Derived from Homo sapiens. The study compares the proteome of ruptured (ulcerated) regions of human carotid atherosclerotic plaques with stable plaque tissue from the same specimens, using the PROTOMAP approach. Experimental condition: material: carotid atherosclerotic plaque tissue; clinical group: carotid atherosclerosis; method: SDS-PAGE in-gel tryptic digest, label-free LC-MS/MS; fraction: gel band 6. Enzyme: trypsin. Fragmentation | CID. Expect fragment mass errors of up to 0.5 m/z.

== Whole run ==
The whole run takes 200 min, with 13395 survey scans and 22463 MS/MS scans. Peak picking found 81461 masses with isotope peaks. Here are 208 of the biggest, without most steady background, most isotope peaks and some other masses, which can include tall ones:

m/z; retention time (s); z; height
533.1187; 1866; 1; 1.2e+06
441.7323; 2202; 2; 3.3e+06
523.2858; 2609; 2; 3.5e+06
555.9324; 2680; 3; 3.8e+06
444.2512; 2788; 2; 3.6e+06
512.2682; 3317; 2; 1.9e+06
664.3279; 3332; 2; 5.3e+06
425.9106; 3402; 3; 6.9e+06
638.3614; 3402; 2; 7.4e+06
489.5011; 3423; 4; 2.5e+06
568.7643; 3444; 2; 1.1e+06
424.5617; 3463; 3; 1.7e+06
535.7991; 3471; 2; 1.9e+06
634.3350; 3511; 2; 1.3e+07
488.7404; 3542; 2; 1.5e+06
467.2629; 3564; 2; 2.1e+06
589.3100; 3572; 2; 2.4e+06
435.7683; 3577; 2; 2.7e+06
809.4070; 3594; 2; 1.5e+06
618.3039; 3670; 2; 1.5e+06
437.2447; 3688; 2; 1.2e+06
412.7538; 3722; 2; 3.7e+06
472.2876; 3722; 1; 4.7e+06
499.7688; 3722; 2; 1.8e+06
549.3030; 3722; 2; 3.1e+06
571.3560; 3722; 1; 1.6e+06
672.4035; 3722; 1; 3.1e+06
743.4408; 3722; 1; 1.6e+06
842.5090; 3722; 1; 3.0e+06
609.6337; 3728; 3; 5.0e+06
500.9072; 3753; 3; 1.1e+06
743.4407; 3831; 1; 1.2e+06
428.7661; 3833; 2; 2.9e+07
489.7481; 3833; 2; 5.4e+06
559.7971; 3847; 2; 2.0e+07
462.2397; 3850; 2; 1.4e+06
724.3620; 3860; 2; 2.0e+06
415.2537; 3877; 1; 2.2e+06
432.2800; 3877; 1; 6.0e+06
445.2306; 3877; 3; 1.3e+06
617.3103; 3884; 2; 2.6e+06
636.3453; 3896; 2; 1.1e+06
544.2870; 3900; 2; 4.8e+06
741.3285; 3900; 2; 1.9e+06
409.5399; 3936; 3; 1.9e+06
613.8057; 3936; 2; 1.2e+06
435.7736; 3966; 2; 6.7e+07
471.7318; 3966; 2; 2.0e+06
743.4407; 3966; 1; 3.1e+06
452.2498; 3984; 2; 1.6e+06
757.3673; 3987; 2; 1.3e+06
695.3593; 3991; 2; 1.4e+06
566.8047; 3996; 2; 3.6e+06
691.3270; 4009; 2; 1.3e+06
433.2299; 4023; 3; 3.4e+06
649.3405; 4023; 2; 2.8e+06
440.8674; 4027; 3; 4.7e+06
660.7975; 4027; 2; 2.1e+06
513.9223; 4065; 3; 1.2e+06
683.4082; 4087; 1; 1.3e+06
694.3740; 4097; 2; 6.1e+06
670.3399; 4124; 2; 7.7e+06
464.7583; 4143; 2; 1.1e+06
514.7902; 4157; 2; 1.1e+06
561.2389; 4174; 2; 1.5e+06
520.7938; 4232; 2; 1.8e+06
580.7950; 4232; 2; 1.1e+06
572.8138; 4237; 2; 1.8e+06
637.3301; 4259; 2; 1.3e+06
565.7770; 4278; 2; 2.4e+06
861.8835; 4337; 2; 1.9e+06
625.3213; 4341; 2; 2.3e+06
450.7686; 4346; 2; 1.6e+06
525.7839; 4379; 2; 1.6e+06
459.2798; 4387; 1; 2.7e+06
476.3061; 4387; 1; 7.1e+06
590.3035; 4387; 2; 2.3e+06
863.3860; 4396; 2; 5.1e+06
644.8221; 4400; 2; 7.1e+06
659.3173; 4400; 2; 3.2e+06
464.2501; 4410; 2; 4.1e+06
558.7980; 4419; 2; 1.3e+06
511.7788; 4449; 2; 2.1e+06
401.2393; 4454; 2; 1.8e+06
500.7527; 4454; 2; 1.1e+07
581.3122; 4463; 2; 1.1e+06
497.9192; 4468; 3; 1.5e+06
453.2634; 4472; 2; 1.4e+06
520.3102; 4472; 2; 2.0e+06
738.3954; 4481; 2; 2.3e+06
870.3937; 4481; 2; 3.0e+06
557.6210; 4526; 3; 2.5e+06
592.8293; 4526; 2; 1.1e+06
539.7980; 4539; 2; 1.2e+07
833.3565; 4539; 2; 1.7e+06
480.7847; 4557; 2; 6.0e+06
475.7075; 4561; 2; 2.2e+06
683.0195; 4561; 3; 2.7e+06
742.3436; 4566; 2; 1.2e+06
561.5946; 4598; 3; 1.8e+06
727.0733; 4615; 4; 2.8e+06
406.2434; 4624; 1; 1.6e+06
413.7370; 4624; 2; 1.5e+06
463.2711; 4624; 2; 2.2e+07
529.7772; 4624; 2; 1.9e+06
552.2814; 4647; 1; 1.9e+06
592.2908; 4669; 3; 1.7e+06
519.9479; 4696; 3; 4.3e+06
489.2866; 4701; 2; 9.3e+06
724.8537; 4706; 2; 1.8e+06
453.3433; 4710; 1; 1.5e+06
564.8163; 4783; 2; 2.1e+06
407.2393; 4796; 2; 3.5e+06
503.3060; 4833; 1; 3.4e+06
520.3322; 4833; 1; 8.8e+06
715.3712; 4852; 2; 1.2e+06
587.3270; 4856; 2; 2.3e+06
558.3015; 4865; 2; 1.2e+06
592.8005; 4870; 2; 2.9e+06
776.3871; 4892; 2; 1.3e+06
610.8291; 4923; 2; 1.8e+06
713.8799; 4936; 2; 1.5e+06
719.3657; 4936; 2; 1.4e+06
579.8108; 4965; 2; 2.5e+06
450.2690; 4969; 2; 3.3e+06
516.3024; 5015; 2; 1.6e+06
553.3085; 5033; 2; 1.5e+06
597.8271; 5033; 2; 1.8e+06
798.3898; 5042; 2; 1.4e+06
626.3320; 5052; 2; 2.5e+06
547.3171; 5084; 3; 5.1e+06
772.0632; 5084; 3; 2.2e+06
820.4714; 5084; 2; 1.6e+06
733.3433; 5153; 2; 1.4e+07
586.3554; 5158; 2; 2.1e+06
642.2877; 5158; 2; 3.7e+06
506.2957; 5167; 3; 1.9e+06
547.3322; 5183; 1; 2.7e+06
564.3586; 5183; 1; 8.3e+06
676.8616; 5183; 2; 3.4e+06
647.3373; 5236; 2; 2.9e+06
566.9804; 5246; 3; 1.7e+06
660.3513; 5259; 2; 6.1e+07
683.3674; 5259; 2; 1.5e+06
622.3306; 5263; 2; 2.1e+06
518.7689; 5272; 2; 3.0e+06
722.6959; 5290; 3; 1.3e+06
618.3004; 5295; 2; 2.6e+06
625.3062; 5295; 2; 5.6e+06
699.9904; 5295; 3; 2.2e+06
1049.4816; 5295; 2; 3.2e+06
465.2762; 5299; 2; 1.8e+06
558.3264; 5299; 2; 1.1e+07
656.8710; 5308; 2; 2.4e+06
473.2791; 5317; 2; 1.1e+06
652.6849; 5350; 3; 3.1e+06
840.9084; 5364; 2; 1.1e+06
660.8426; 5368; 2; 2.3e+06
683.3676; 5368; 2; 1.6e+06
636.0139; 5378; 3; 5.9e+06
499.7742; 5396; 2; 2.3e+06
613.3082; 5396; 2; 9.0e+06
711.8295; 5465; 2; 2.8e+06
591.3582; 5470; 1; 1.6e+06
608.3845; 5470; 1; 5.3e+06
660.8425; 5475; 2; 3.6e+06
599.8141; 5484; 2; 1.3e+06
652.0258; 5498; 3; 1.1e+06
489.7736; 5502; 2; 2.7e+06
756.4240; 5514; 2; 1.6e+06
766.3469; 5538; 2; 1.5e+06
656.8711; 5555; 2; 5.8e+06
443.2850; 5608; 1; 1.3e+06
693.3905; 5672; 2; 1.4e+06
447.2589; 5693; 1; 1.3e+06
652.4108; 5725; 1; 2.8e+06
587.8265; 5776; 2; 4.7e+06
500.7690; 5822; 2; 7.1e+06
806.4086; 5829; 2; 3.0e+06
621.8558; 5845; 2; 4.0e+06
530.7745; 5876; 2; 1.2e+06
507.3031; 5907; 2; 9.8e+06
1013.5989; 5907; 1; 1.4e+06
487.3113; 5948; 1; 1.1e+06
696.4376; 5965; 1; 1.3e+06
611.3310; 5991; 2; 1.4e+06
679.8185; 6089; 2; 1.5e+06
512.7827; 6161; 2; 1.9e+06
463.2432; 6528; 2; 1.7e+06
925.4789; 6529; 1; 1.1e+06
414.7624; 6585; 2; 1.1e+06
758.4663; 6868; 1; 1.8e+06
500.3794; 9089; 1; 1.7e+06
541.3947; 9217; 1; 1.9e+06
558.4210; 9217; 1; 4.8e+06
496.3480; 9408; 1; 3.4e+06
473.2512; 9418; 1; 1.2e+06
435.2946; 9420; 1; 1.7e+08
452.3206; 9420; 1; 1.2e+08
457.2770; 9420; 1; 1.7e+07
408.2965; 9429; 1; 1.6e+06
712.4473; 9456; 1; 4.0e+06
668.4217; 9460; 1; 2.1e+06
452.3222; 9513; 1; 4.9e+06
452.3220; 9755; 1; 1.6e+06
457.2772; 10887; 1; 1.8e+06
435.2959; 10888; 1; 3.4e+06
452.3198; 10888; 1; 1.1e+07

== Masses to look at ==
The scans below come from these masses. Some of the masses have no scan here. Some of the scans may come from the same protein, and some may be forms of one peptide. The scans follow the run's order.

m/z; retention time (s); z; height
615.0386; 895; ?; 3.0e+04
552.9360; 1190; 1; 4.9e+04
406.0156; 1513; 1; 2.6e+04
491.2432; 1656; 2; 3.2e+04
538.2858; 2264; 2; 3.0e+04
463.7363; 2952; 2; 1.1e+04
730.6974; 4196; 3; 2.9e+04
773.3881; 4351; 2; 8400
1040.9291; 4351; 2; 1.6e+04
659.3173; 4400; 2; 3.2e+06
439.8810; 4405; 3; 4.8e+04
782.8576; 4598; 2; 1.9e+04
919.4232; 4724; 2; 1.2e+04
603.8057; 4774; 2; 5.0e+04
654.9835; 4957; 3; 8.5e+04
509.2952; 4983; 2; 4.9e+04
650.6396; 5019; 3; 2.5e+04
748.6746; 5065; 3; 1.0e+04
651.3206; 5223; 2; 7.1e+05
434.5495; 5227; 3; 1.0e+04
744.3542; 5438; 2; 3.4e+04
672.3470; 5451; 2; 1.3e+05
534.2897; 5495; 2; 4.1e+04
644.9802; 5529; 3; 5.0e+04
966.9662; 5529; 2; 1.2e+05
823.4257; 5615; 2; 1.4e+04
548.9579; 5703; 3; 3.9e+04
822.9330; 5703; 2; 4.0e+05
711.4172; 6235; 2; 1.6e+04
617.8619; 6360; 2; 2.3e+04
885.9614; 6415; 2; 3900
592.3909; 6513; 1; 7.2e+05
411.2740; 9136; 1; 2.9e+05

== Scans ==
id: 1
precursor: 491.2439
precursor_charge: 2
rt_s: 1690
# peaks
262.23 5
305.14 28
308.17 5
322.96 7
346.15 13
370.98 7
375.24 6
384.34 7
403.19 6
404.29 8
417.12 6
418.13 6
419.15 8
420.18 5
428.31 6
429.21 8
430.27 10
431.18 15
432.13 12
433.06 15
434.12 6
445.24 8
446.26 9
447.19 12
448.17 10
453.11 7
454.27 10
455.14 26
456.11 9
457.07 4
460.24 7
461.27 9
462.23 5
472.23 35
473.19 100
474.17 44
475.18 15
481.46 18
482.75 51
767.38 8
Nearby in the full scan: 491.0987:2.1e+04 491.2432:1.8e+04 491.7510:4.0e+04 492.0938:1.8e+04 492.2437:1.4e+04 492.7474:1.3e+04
Likeliest peptide: C[Carbamidomethyl]DIWEKK selected as M+3 - very weak / YQLGSGEAR selected as M+1 - very weak
Different peptides fit this precursor.
Peak labels for the first candidate: y3 = 404.29

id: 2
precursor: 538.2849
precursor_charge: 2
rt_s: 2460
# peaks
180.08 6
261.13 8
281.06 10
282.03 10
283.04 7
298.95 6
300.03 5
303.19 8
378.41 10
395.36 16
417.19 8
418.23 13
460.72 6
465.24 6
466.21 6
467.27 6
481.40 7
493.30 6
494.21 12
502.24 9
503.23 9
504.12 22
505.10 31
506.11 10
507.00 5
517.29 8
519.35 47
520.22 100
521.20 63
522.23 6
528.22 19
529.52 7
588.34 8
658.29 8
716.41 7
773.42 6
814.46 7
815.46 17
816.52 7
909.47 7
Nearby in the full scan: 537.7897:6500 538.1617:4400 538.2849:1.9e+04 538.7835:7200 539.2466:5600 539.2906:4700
Likeliest peptide: LM[Oxidation]VQAVN[Deamidated]QR - strong
Peak labels: y7 = 815.46 | y3 = 418.23 | b6 = 658.29 | y2 = 303.19 | b2 = 261.13 | y5 = 588.34 | y4 = 517.29 | parent-H2O++ = 529.52 | y7 isotope = 816.52 | y6 = 716.41 | b7 = 773.42

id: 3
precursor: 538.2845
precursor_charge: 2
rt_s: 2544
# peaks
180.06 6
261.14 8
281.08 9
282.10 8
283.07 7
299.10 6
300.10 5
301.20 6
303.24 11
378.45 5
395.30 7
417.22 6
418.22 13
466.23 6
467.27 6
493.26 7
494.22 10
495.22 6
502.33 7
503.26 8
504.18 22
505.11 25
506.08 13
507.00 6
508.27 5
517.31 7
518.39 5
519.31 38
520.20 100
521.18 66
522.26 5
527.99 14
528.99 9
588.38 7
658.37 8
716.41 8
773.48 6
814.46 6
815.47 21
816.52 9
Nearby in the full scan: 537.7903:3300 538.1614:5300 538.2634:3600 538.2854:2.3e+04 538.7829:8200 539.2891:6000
The same precursor as scan 2. The peaks in common include scan 2's b6, b7, y2, y3, y4, y5, y6 and y7.
Likeliest peptide: LM[Oxidation]VQAVN[Deamidated]QR - moderate
Peak labels: y7 = 815.47 | y3 = 418.22 | y2 = 303.24 | y7 isotope = 816.52 | b2 = 261.14 | y6 = 716.41 | b6 = 658.37 | y5 = 588.38 | y4 = 517.31 | b7 = 773.48

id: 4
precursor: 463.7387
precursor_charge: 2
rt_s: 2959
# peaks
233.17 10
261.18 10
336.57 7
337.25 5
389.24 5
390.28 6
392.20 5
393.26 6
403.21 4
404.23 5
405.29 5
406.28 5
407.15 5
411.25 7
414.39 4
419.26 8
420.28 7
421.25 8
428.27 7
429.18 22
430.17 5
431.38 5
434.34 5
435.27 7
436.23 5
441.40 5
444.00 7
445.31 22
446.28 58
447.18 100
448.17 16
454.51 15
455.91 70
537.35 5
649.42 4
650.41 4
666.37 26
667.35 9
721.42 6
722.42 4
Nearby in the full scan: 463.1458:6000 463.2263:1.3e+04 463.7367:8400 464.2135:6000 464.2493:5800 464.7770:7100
Likeliest peptide: FENFKNK - weak / M[Oxidation]EFLELK selected as M+1 - very weak
Different peptides fit this precursor.
Peak labels for the first candidate: b5 = 666.37 | parent-H2O++ = 454.51 | y2 = 261.18 | b5 isotope = 667.35 | y3 = 389.24 | b5-NH3 = 649.42

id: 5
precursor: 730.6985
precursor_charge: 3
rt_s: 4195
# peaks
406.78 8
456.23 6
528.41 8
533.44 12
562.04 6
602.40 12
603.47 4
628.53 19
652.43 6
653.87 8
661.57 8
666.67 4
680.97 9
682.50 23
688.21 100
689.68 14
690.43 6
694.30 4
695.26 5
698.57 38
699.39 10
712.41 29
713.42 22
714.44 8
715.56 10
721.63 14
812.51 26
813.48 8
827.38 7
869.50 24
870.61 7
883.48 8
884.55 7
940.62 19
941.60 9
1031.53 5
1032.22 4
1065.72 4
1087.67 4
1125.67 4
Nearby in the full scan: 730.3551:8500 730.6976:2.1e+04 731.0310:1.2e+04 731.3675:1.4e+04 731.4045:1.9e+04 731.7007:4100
Likeliest peptide: GAP[Oxidation]GKDGEVGPSGPVGPP[Oxidation]GLAGER - very weak
Peak labels: y22+++ = 688.21 | y8 = 812.51 | y9 = 869.50 | y15++ = 682.50 | y11++ = 533.44 | y6 = 602.40 | y7 = 715.56 | b16-H2O++ = 680.97 | y8++ = 406.78 | y8 isotope = 813.48 | b15++ = 661.57 | y5-NH3 = 528.41 | y14++ = 653.87 | y9 isotope = 870.61 | b9 = 827.38 | b15-H2O++ = 652.43 | y12++ = 562.04 | y22++ = 1031.53 | b13 = 1125.67 | y11 = 1065.72 | y6 isotope = 603.47

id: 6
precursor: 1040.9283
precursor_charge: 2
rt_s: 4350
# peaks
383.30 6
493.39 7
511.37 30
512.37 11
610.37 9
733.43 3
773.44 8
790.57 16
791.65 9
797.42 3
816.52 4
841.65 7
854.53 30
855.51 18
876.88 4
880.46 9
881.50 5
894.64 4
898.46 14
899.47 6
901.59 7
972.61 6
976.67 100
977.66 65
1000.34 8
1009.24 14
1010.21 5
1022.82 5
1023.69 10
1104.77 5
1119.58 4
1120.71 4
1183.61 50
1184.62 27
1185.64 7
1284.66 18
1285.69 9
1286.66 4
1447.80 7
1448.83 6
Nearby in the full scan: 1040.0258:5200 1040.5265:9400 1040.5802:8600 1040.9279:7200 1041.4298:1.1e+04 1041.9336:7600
Likeliest peptide: GGDVASM[Oxidation]YTPNAQYC[Carbamidomethyl]QM[Oxidation]R - very strong
Peak labels: y9 = 1183.61 | y9 isotope = 1184.62 | y10 = 1284.66 | b9 = 898.46 | y10 isotope = 1285.69 | b9-H2O = 880.46 | y4 = 610.37 | y5 = 773.44 | y6 = 901.59 | y11 = 1447.80 | y13++ = 841.65 | y11 isotope = 1448.83 | y7 = 972.61 | b5-NH3 = 383.30 | b9 isotope = 899.47 | b9-H2O isotope = 881.50 | y14++ = 876.88 | b8 = 797.42

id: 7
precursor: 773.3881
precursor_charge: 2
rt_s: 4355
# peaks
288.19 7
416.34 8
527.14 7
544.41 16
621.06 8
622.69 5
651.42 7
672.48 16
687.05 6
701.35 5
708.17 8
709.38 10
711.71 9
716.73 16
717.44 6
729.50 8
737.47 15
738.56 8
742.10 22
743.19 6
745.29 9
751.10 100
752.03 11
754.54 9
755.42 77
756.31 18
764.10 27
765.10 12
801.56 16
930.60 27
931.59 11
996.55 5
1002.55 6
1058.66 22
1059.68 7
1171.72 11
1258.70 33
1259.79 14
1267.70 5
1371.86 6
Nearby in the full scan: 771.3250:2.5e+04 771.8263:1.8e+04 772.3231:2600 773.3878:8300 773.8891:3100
Likeliest peptide: IC[Propionamide]SLQEEQQQLR - moderate
Peak labels: y10 = 1258.70 | y7 = 930.60 | y8 = 1058.66 | y4 = 544.41 | y6 = 801.56 | y5 = 672.48 | y10 isotope = 1259.79 | y9 = 1171.72 | y7 isotope = 931.59 | y11-H2O++ = 708.17 | y10-H2O++ = 621.06 | y3 = 416.34 | b2 = 288.19 | y8 isotope = 1059.68 | b11 = 1371.86 | b8 = 1002.55

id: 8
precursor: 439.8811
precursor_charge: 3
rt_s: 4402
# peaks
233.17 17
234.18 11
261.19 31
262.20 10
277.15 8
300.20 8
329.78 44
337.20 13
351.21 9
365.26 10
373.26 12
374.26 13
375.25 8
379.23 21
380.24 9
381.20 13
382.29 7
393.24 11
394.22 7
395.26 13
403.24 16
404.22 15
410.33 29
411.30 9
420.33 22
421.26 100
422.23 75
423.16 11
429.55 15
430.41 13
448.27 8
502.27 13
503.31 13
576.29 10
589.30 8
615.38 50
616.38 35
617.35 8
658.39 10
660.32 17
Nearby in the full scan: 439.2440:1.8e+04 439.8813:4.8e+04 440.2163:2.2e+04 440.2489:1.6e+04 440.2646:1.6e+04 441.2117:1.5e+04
Likeliest peptide: SAM[Oxidation]PADAPLC[Carbamidomethyl]LR - very strong
Peak labels: y5++ = 329.78 | b8++ = 379.23 | b7 = 660.32 | b4 = 403.24 | y6++ = 365.26 | y5 = 658.39 | y3 = 448.27 | b6 = 589.30

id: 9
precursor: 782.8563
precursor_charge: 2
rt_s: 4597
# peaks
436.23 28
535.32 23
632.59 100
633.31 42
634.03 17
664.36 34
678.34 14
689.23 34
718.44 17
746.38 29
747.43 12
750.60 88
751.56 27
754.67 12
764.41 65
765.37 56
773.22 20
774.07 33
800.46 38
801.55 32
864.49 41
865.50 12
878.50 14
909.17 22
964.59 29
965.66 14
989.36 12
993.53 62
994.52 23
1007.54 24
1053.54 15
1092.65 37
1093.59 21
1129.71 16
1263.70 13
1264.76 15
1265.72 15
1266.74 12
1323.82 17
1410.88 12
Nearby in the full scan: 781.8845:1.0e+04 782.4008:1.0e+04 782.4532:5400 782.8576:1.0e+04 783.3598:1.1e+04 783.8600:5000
Likeliest peptide: GPSGC[Propionamide]VESLEVTC[Carbamidomethyl]R - strong
Peak labels: y8 = 993.53 | y7 = 864.49 | y9 = 1092.65 | y5 = 664.36 | parent-H2O++ = 774.07 | y3 = 436.23 | y4 = 535.32 | y8 isotope = 994.52 | y9 isotope = 1093.59 | y11 = 1323.82 | y10++ = 634.03 | b11 = 1129.71 | y7 isotope = 865.50 | y13++ = 754.67 | y12 = 1410.88

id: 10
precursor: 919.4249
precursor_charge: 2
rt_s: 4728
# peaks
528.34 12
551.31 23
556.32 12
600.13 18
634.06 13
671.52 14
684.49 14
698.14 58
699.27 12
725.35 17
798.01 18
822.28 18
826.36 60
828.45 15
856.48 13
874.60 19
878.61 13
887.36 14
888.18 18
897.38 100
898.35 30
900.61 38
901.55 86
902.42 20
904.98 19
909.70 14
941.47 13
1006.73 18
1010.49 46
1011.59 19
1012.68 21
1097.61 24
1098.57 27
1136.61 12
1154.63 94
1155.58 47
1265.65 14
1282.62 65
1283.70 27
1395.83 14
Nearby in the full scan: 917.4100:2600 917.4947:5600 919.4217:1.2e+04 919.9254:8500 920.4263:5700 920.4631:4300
Likeliest peptide: LEEALQGSLAQM[Oxidation]ESC[Carbamidomethyl]R - very strong
Peak labels: y7 = 897.38 | y10 = 1154.63 | y11 = 1282.62 | y6 = 826.36 | y5 or y12++ = 698.14 | y10 isotope = 1155.58 | y8 = 1010.49 | y7 isotope = 898.35 | y11 isotope = 1283.70 | y9 = 1097.61 | y4 = 551.31 | b10 = 1012.68 | y8 isotope = 1011.59 | b8 = 828.45 | y11-NH3 = 1265.65 | b6 = 684.49 | y12 = 1395.83 | b9 = 941.47 | a5 = 528.34 | b5 = 556.32 | y10-H2O = 1136.61

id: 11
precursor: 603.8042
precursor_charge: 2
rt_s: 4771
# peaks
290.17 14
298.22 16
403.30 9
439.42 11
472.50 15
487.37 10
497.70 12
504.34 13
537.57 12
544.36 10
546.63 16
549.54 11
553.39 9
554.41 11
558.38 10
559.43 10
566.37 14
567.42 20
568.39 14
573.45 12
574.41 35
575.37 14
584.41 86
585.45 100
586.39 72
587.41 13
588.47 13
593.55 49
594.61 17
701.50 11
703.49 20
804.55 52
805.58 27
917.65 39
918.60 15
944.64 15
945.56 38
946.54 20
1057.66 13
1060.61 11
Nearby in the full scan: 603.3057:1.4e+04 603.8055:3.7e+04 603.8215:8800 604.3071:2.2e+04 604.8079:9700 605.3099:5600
Likeliest peptide: unidentified

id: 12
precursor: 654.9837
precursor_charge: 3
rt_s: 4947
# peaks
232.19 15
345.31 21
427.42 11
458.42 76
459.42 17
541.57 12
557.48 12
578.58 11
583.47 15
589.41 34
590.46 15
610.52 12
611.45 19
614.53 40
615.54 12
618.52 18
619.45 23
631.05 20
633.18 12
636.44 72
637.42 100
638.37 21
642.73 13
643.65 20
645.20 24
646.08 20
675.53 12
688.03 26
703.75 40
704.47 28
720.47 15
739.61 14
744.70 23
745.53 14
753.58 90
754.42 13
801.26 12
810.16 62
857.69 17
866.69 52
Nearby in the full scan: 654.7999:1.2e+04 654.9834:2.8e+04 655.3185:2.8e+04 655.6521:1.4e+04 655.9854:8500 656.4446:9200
Likeliest peptide: VVSGM[Oxidation]VNC[Propionamide]NDDQGVLLGR - very weak
Peak labels: b14++ = 753.58 | y4 = 458.42 | b15++ = 810.16 | b16++ = 866.69 | y6 = 614.53 | b13++ = 703.75 | b6 = 589.41 | y12++ = 688.03 | y3 = 345.31 | y11++ = 631.05 | b11++ = 611.45 | y4 isotope = 459.42 | y8 or b16-H2O++ = 857.69 | y2 = 232.19 | b6 isotope = 590.46 | y6 isotope = 615.54 | b12++ = 675.53 | y5 = 557.48

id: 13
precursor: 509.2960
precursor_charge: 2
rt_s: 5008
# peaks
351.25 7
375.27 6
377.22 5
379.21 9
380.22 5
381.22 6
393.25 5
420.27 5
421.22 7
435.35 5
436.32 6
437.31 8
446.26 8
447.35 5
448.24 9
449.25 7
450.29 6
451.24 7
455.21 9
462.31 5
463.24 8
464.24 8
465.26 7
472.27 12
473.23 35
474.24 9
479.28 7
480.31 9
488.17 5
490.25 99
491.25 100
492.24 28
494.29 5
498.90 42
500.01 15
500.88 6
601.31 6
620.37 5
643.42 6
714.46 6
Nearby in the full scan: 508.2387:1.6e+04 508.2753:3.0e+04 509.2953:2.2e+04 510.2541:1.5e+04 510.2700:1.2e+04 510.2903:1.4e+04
Likeliest peptide: [Acetyl]-MSLLRSLR - weak
Peak labels: y6++ = 379.21 | y3 = 375.27 | b5 = 643.42

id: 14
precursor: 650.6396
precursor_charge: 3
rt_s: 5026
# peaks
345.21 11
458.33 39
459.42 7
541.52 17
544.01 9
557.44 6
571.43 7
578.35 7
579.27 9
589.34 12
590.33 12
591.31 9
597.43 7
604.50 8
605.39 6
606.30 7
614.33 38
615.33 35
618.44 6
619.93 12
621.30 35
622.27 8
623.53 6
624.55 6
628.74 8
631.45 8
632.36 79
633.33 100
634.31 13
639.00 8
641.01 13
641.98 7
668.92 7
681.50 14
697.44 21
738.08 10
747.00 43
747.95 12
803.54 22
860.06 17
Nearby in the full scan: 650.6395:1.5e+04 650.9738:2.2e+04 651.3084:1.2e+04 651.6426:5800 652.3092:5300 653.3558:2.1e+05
Likeliest peptide: VVSGM[Oxidation]VNC[Carbamidomethyl]N[Deamidated]DDQGVLLGR - weak / VVSGM[Oxidation]VN[Deamidated]C[Carbamidomethyl]NDDQGVLLGR - very weak / VVSGM[Oxidation]VNC[Carbamidomethyl]NDDQ[Deamidated]GVLLGR - very weak
The fragments leave the site open.
Peak labels for the first candidate: b14++ = 747.00 | y4 = 458.33 | y6 = 614.33 | b15++ = 803.54 | b13++ = 697.44 | b16++ = 860.06 | y12++ = 681.50 | b6 = 589.34 | y3 = 345.21 | b14-H2O++ = 738.08 | y6-NH3 = 597.43 | y4 isotope = 459.42 | b12++ = 668.92 | b6-H2O = 571.43 | y5 = 557.44

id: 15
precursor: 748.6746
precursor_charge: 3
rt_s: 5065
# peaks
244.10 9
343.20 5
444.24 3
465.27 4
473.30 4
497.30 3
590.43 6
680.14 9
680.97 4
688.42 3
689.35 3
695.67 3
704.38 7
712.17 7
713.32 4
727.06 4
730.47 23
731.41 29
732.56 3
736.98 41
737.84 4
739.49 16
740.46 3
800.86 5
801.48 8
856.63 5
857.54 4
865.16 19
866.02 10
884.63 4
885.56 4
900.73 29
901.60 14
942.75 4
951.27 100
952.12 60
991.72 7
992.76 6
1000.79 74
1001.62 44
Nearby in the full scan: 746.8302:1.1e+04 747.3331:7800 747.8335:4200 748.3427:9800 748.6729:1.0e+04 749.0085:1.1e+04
Likeliest peptide: DQVTAQEIFQDN[Deamidated]HEDGPTAK - moderate / DQVTAQEIFQ[Deamidated]DNHEDGPTAK - very weak
The fragments leave the site open.
Peak labels for the first candidate: y17++ = 951.27 | y18++ = 1000.79 | y13++ = 736.98 | y16++ = 900.73 | y15++ = 865.16 | b2 = 244.10 | y12++ = 680.14 | y14++ = 801.48 | b3 = 343.20 | y5 = 473.30 | b5-H2O = 497.30 | b4 = 444.24

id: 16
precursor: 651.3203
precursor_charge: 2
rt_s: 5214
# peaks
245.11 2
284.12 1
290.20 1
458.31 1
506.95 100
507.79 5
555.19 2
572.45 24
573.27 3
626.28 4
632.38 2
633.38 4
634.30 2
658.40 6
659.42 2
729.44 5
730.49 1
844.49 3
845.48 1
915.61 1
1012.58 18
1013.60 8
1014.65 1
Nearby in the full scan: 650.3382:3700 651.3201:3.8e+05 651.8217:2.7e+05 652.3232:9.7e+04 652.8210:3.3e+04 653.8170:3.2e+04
Likeliest peptide: SAMPADAPLC[Carbamidomethyl]LR - very strong
Peak labels: y9++ = 506.95 | y10++ = 572.45 | y9 = 1012.58 | y9 isotope = 1013.60 | y5 = 658.40 | y6 = 729.44 | b7-H2O = 626.28 | b6 = 573.27 | y7 = 844.49 | y5 isotope = 659.42 | y7 isotope = 845.48 | b5 = 458.31 | y6 isotope = 730.49 | b3 = 290.20

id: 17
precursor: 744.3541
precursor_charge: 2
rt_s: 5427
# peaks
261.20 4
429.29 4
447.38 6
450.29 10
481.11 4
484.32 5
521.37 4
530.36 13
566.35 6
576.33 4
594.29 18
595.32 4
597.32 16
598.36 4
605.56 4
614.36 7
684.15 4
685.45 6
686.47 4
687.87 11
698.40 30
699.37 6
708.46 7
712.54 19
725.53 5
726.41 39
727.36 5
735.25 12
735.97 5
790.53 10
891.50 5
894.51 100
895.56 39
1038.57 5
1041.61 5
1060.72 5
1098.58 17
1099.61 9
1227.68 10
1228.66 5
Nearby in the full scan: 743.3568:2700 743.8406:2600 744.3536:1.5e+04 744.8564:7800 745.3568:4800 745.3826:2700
Likeliest peptide: IFEGM[Oxidation]PVTFTC[Propionamide]R - moderate
Peak labels: y7 = 894.51 | y7 isotope = 895.56 | y5 = 698.40 | b5 = 594.29 | y9 = 1098.58 | y4 = 597.32 | parent-H2O++ = 735.25 | y11++ = 687.87 | y10 = 1227.68 | y3 = 450.29 | b7 = 790.53 | y9 isotope = 1099.61 | y10++ = 614.36 | y5 isotope = 699.37 | a5 = 566.35 | b4 = 447.38 | y8 = 1041.61 | b8 = 891.50 | y10 isotope = 1228.66 | b9 = 1038.57 | b5-H2O = 576.33 | b5 isotope = 595.32 | b4-H2O = 429.29 | y8++ = 521.37 | y4 isotope = 598.36 | b2 = 261.20

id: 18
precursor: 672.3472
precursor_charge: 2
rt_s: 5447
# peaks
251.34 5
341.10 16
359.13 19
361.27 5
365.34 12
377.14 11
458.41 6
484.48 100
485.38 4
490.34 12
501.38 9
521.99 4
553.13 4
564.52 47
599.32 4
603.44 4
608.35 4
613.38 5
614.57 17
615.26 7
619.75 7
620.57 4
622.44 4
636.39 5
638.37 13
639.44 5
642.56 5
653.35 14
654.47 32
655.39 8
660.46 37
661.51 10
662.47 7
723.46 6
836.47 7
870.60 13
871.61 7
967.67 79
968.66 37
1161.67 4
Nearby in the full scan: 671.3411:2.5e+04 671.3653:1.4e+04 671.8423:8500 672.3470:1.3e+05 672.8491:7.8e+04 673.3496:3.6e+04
Likeliest peptide: ESC[Carbamidomethyl]PPLGLETLK - very strong
Peak labels: y9++ = 484.48 | y9 = 967.67 | y10++ = 564.52 | y6 = 660.46 | y9 isotope = 968.66 | b3-H2O = 359.13 | y8 = 870.60 | y4 = 490.34 | b3 = 377.14 | y6 isotope = 661.51 | b8-H2O = 836.47 | y8 isotope = 871.61 | b7-H2O = 723.46 | y3 = 361.27 | y6-H2O = 642.56 | y5 = 603.44 | b5-H2O = 553.13

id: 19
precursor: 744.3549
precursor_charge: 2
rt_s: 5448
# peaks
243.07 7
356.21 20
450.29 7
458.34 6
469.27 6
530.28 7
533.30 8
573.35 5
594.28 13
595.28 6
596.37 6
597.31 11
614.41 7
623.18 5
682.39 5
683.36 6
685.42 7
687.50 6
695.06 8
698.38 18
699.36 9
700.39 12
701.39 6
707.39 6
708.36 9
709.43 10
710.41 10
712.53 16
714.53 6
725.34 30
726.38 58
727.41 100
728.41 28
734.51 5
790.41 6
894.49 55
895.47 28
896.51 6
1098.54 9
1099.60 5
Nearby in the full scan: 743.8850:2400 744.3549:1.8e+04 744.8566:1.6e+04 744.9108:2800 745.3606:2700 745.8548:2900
Likeliest peptide: IFEGM[Oxidation]PVTFTC[Carbamidomethyl]R[Methyl] - strong
Peak labels: y7 = 894.49 | y7 isotope = 895.47 | y5 = 698.38 | b5 = 594.28 | y4 = 597.31 | y9 = 1098.54 | y5 isotope = 699.36 | b2-H2O = 243.07 | y3 = 450.29 | y10++ = 614.41 | b7 = 790.41 | b5 isotope = 595.28 | y9 isotope = 1099.60

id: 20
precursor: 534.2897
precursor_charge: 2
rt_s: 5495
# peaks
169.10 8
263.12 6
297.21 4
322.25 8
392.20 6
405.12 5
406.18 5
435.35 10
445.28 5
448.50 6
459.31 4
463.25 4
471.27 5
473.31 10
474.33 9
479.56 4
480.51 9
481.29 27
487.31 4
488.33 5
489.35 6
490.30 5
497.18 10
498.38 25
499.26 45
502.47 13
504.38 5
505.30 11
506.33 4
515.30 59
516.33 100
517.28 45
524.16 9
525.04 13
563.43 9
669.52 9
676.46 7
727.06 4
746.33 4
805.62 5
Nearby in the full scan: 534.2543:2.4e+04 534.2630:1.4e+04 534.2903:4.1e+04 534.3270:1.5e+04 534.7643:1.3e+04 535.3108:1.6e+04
Likeliest peptide: Q[Deamidated]MMIKIFR - weak
Peak labels: b4 = 505.30 | y3 = 435.35 | y4 = 563.43 | y2 = 322.25 | y5 = 676.46 | b3 = 392.20 | b4-NH3 = 488.33 | b4-H2O = 487.31 | b6 = 746.33 | b4 isotope = 506.33

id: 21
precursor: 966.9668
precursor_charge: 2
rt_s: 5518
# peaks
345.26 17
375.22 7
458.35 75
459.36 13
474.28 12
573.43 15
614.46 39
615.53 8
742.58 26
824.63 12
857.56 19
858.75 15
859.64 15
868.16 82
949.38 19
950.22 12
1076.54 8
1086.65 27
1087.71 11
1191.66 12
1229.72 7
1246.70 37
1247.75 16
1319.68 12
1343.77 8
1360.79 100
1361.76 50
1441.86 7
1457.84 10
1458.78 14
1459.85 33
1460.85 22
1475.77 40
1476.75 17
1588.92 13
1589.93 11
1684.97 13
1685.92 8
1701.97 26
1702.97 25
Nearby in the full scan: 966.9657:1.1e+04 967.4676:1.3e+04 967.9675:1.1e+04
Likeliest peptide: VVSGMVNC[Carbamidomethyl]NDDQGVLLGR - very strong
Peak labels: y12 = 1360.79 | y16++ = 868.16 | y4 = 458.35 | y12 isotope = 1361.76 | b14 = 1475.77 | y6 = 614.46 | y11 = 1246.70 | y13 = 1459.85 | y10 = 1086.65 | y7 = 742.58 | b16 = 1701.97 | b16 isotope = 1702.97 | y13 isotope = 1460.85 | y8 = 857.56 | y3 = 345.26 | b14 isotope = 1476.75 | y11 isotope = 1247.75 | b6 = 573.43 | b14-NH3 = 1458.78 | b15 = 1588.92 | b16-NH3 = 1684.97 | y4 isotope = 459.36 | b12 = 1319.68 | b5 = 474.28 | b11 = 1191.66 | y15++ = 824.63 | b15 isotope = 1589.93 | y10 isotope = 1087.71 | b14-H2O = 1457.84 | b10 = 1076.54 | y12-NH3 = 1343.77 | y6 isotope = 615.53 | b16-NH3 isotope = 1685.92 | y11-NH3 = 1229.72 | y13-H2O = 1441.86

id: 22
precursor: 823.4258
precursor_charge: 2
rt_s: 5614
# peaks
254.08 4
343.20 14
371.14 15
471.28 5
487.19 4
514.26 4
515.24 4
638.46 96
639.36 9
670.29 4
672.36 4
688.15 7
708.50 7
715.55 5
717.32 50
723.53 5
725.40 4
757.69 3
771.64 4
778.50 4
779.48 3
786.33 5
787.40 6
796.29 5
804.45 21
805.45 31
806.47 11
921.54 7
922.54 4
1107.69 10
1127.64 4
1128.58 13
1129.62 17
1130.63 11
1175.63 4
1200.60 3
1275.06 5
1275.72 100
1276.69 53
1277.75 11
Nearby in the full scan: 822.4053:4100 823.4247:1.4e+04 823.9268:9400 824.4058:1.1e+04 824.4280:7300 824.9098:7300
Likeliest peptide: ISAVPAN[Deamidated]AFDSTPNLK - strong
Peak labels: y12 = 1275.72 | y12++ = 638.46 | y12 isotope = 1276.69 | b4 = 371.14 | a4 = 343.20 | y10 = 1107.69 | b8-NH3 = 708.50 | y13++ = 688.15 | y8 = 921.54 | y4 = 471.28 | y14++ = 723.53 | b8 = 725.40 | b3-H2O = 254.08 | y8 isotope = 922.54 | b12 = 1175.63

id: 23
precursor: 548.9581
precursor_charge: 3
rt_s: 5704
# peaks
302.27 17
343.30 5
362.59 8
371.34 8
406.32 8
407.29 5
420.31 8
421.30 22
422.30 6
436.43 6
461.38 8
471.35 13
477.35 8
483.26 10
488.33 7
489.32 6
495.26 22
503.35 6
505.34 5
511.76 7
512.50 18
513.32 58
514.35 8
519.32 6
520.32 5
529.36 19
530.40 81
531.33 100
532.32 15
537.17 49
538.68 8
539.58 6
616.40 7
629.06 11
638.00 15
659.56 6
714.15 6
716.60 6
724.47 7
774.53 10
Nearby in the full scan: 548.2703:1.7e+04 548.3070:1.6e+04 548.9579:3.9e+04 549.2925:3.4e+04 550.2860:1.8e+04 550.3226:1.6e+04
Compared with scan 22, the neutral mass is about 0.98 Da lighter. Recurring here: that scan's b4, y4 and y12++.
Likeliest peptide: ISAVPANAFDSTPNLK - strong
Peak labels: b11++ = 537.17 | y12++ = 638.00 | y4 = 471.35 | y12-H2O++ = 629.06 | y7 = 774.53 | y8++ = 461.38 | b4 = 371.34 | b8 = 724.47 | b9++ = 436.43 | y6 = 659.56

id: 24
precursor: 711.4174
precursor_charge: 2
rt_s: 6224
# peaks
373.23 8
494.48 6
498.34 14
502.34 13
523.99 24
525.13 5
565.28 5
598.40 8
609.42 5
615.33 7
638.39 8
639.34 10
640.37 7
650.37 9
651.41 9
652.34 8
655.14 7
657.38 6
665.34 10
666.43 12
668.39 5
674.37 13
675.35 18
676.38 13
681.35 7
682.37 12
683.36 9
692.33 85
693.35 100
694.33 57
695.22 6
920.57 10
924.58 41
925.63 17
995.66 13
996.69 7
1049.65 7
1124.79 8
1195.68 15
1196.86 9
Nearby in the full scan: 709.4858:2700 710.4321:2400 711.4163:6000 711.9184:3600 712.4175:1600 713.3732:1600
Likeliest peptide: LLAEAPLVLEPEK - very strong
Peak labels: y8 = 924.58 | y8 isotope = 925.63 | y11 = 1195.68 | b5 = 498.34 | y9 = 995.66 | y4 = 502.34 | b9 = 920.57 | y11 isotope = 1196.86 | y11++ or y5-NH3 = 598.40 | y3 = 373.23 | y10 = 1124.79 | b10 = 1049.65 | y12++ = 655.14 | y5 = 615.33 | y9 isotope = 996.69

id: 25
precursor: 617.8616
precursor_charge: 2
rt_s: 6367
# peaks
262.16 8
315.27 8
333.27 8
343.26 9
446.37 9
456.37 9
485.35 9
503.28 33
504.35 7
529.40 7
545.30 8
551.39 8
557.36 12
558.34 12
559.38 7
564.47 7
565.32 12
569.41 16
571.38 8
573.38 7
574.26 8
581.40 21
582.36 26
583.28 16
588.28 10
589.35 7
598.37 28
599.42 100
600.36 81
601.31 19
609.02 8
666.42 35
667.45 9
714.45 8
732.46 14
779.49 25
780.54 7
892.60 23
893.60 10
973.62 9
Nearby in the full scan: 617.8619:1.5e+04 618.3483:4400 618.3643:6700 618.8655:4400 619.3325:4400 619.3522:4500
Likeliest peptide: ATGILLYGLASR - very strong
Peak labels: y6 = 666.42 | y5 = 503.28 | y11++ = 582.36 | y7 = 779.49 | y8 = 892.60 | b6 = 569.41 | b7 = 732.46 | y8 isotope = 893.60 | b10 = 973.62 | b5 = 456.37 | y4 = 446.37 | y5-H2O = 485.35 | y6 isotope = 667.45 | b4 = 343.26 | y2 = 262.16 | a4 or y3-H2O = 315.27 | y3 = 333.27 | b6-H2O = 551.39 | parent-H2O++ = 609.02 | b7-H2O = 714.45 | y5 isotope = 504.35 | y7 isotope = 780.54 | y11-H2O++ = 573.38

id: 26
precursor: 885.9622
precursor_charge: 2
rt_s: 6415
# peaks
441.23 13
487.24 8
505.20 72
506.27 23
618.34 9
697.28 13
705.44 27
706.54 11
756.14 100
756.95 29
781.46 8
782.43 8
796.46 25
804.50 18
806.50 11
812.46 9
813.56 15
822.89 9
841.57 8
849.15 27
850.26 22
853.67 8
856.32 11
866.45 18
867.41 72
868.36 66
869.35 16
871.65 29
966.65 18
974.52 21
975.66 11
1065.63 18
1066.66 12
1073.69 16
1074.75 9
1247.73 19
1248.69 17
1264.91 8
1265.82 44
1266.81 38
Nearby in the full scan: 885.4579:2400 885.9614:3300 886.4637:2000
Likeliest peptide: SGDPGPSVVGLVSIP[Oxidation]GMGK selected as M+1 - moderate / SGDPGPSVVGLVSIPGM[Oxidation]GK selected as M+1 - very weak
The fragments leave the site open.
Peak labels for the first candidate: y16++ = 756.14 | y5 = 505.20 | b14 = 1265.82 | b14 isotope = 1266.81 | y7 = 705.44 | b9 = 796.46 | y5 isotope = 506.27 | y10 = 974.52 | b14-H2O = 1247.73 | y8 = 804.50 | b12 = 1065.63 | b11 = 966.65 | b14-H2O isotope = 1248.69 | y11 = 1073.69 | y17++ = 813.56 | b8 = 697.28 | b12 isotope = 1066.66 | y10 isotope = 975.66 | y7 isotope = 706.54 | y11 isotope = 1074.75 | y6 = 618.34 | y5-H2O = 487.24

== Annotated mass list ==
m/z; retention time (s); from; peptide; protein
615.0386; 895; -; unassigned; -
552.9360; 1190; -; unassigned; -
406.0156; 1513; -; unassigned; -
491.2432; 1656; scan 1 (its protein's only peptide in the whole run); C[Carbamidomethyl]DIWEKK selected as M+3 (only a guess); CNTRL, if the peptide is right (rests on one peptide)
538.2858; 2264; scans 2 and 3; LM[Oxidation]VQAVN[Deamidated]QR; PALLD
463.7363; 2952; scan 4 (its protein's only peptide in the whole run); FENFKNK (uncertain); BTBD16, if the peptide is right (rests on one peptide)
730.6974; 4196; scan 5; GAP[Oxidation]GKDGEVGPSGPVGPP[Oxidation]GLAGER (only a guess); COL5A2, if the peptide is right
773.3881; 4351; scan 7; IC[Propionamide]SLQEEQQQLR (uncertain); RUFY1, if the peptide is right
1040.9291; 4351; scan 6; GGDVASM[Oxidation]YTPNAQYC[Carbamidomethyl]QM[Oxidation]R; KLKB1
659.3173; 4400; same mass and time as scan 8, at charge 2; SAM[Oxidation]PADAPLC[Carbamidomethyl]LR; FMOD
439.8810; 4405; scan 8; SAM[Oxidation]PADAPLC[Carbamidomethyl]LR; FMOD
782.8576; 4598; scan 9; GPSGC[Propionamide]VESLEVTC[Carbamidomethyl]R; QARS1
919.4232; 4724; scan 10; LEEALQGSLAQM[Oxidation]ESC[Carbamidomethyl]R; P3H3
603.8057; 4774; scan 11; unassigned; -
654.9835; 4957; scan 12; VVSGM[Oxidation]VNC[Propionamide]NDDQGVLLGR (only a guess); TGM2, if the peptide is right
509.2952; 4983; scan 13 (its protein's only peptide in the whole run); [Acetyl]-MSLLRSLR (only a guess); TSFM, if the peptide is right (rests on one peptide)
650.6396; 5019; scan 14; VVSGM[Oxidation]VNC[Carbamidomethyl]N[Deamidated]DDQGVLLGR (site uncertain); TGM2
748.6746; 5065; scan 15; DQVTAQEIFQDN[Deamidated]HEDGPTAK (site uncertain); XRCC5
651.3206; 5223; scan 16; SAMPADAPLC[Carbamidomethyl]LR; FMOD
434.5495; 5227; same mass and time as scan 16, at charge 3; SAMPADAPLC[Carbamidomethyl]LR; FMOD
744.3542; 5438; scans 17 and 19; IFEGM[Oxidation]PVTFTC[Carbamidomethyl]R[Methyl]; PALLD
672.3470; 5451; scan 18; ESC[Carbamidomethyl]PPLGLETLK; CPXM2
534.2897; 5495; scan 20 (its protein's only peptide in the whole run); Q[Deamidated]MMIKIFR (only a guess); EXOC1, if the peptide is right (rests on one peptide)
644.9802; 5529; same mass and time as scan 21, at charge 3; VVSGMVNC[Carbamidomethyl]NDDQGVLLGR; TGM2
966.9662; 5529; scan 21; VVSGMVNC[Carbamidomethyl]NDDQGVLLGR; TGM2
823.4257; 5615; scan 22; ISAVPAN[Deamidated]AFDSTPNLK; PODN
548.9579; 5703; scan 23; ISAVPANAFDSTPNLK; PODN
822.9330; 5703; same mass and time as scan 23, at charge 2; ISAVPANAFDSTPNLK; PODN
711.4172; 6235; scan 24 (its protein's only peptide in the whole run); LLAEAPLVLEPEK; ADGRE2 (rests on one peptide)
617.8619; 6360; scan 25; ATGILLYGLASR; QARS1
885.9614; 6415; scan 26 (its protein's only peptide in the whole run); SGDPGPSVVGLVSIP[Oxidation]GMGK selected as M+1 (site uncertain); ADGRE2 (rests on one peptide)
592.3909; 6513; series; likely an ethoxylated polymer, one of a series 44.026 Da apart in neutral mass; -
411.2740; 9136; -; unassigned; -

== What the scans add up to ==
- Scans 2 and 19: 2 peptides of Palladin (PALLD, Q8WX93). These scans cover residues 1012-1023 and 1090-1098 of its 1383 residues. Scans 3 and 17 may belong here too.
- Scans 9 and 25: 2 peptides of Glutamine--tRNA ligase (QARS1, P47897). These scans cover residues 51-62 and 653-666 of its 775 residues.
- Scans 24 and 26: 2 peptides of Adhesion G protein-coupled receptor E2 (ADGRE2, Q9UHX3). These scans cover residues 394-425 of its 823 residues.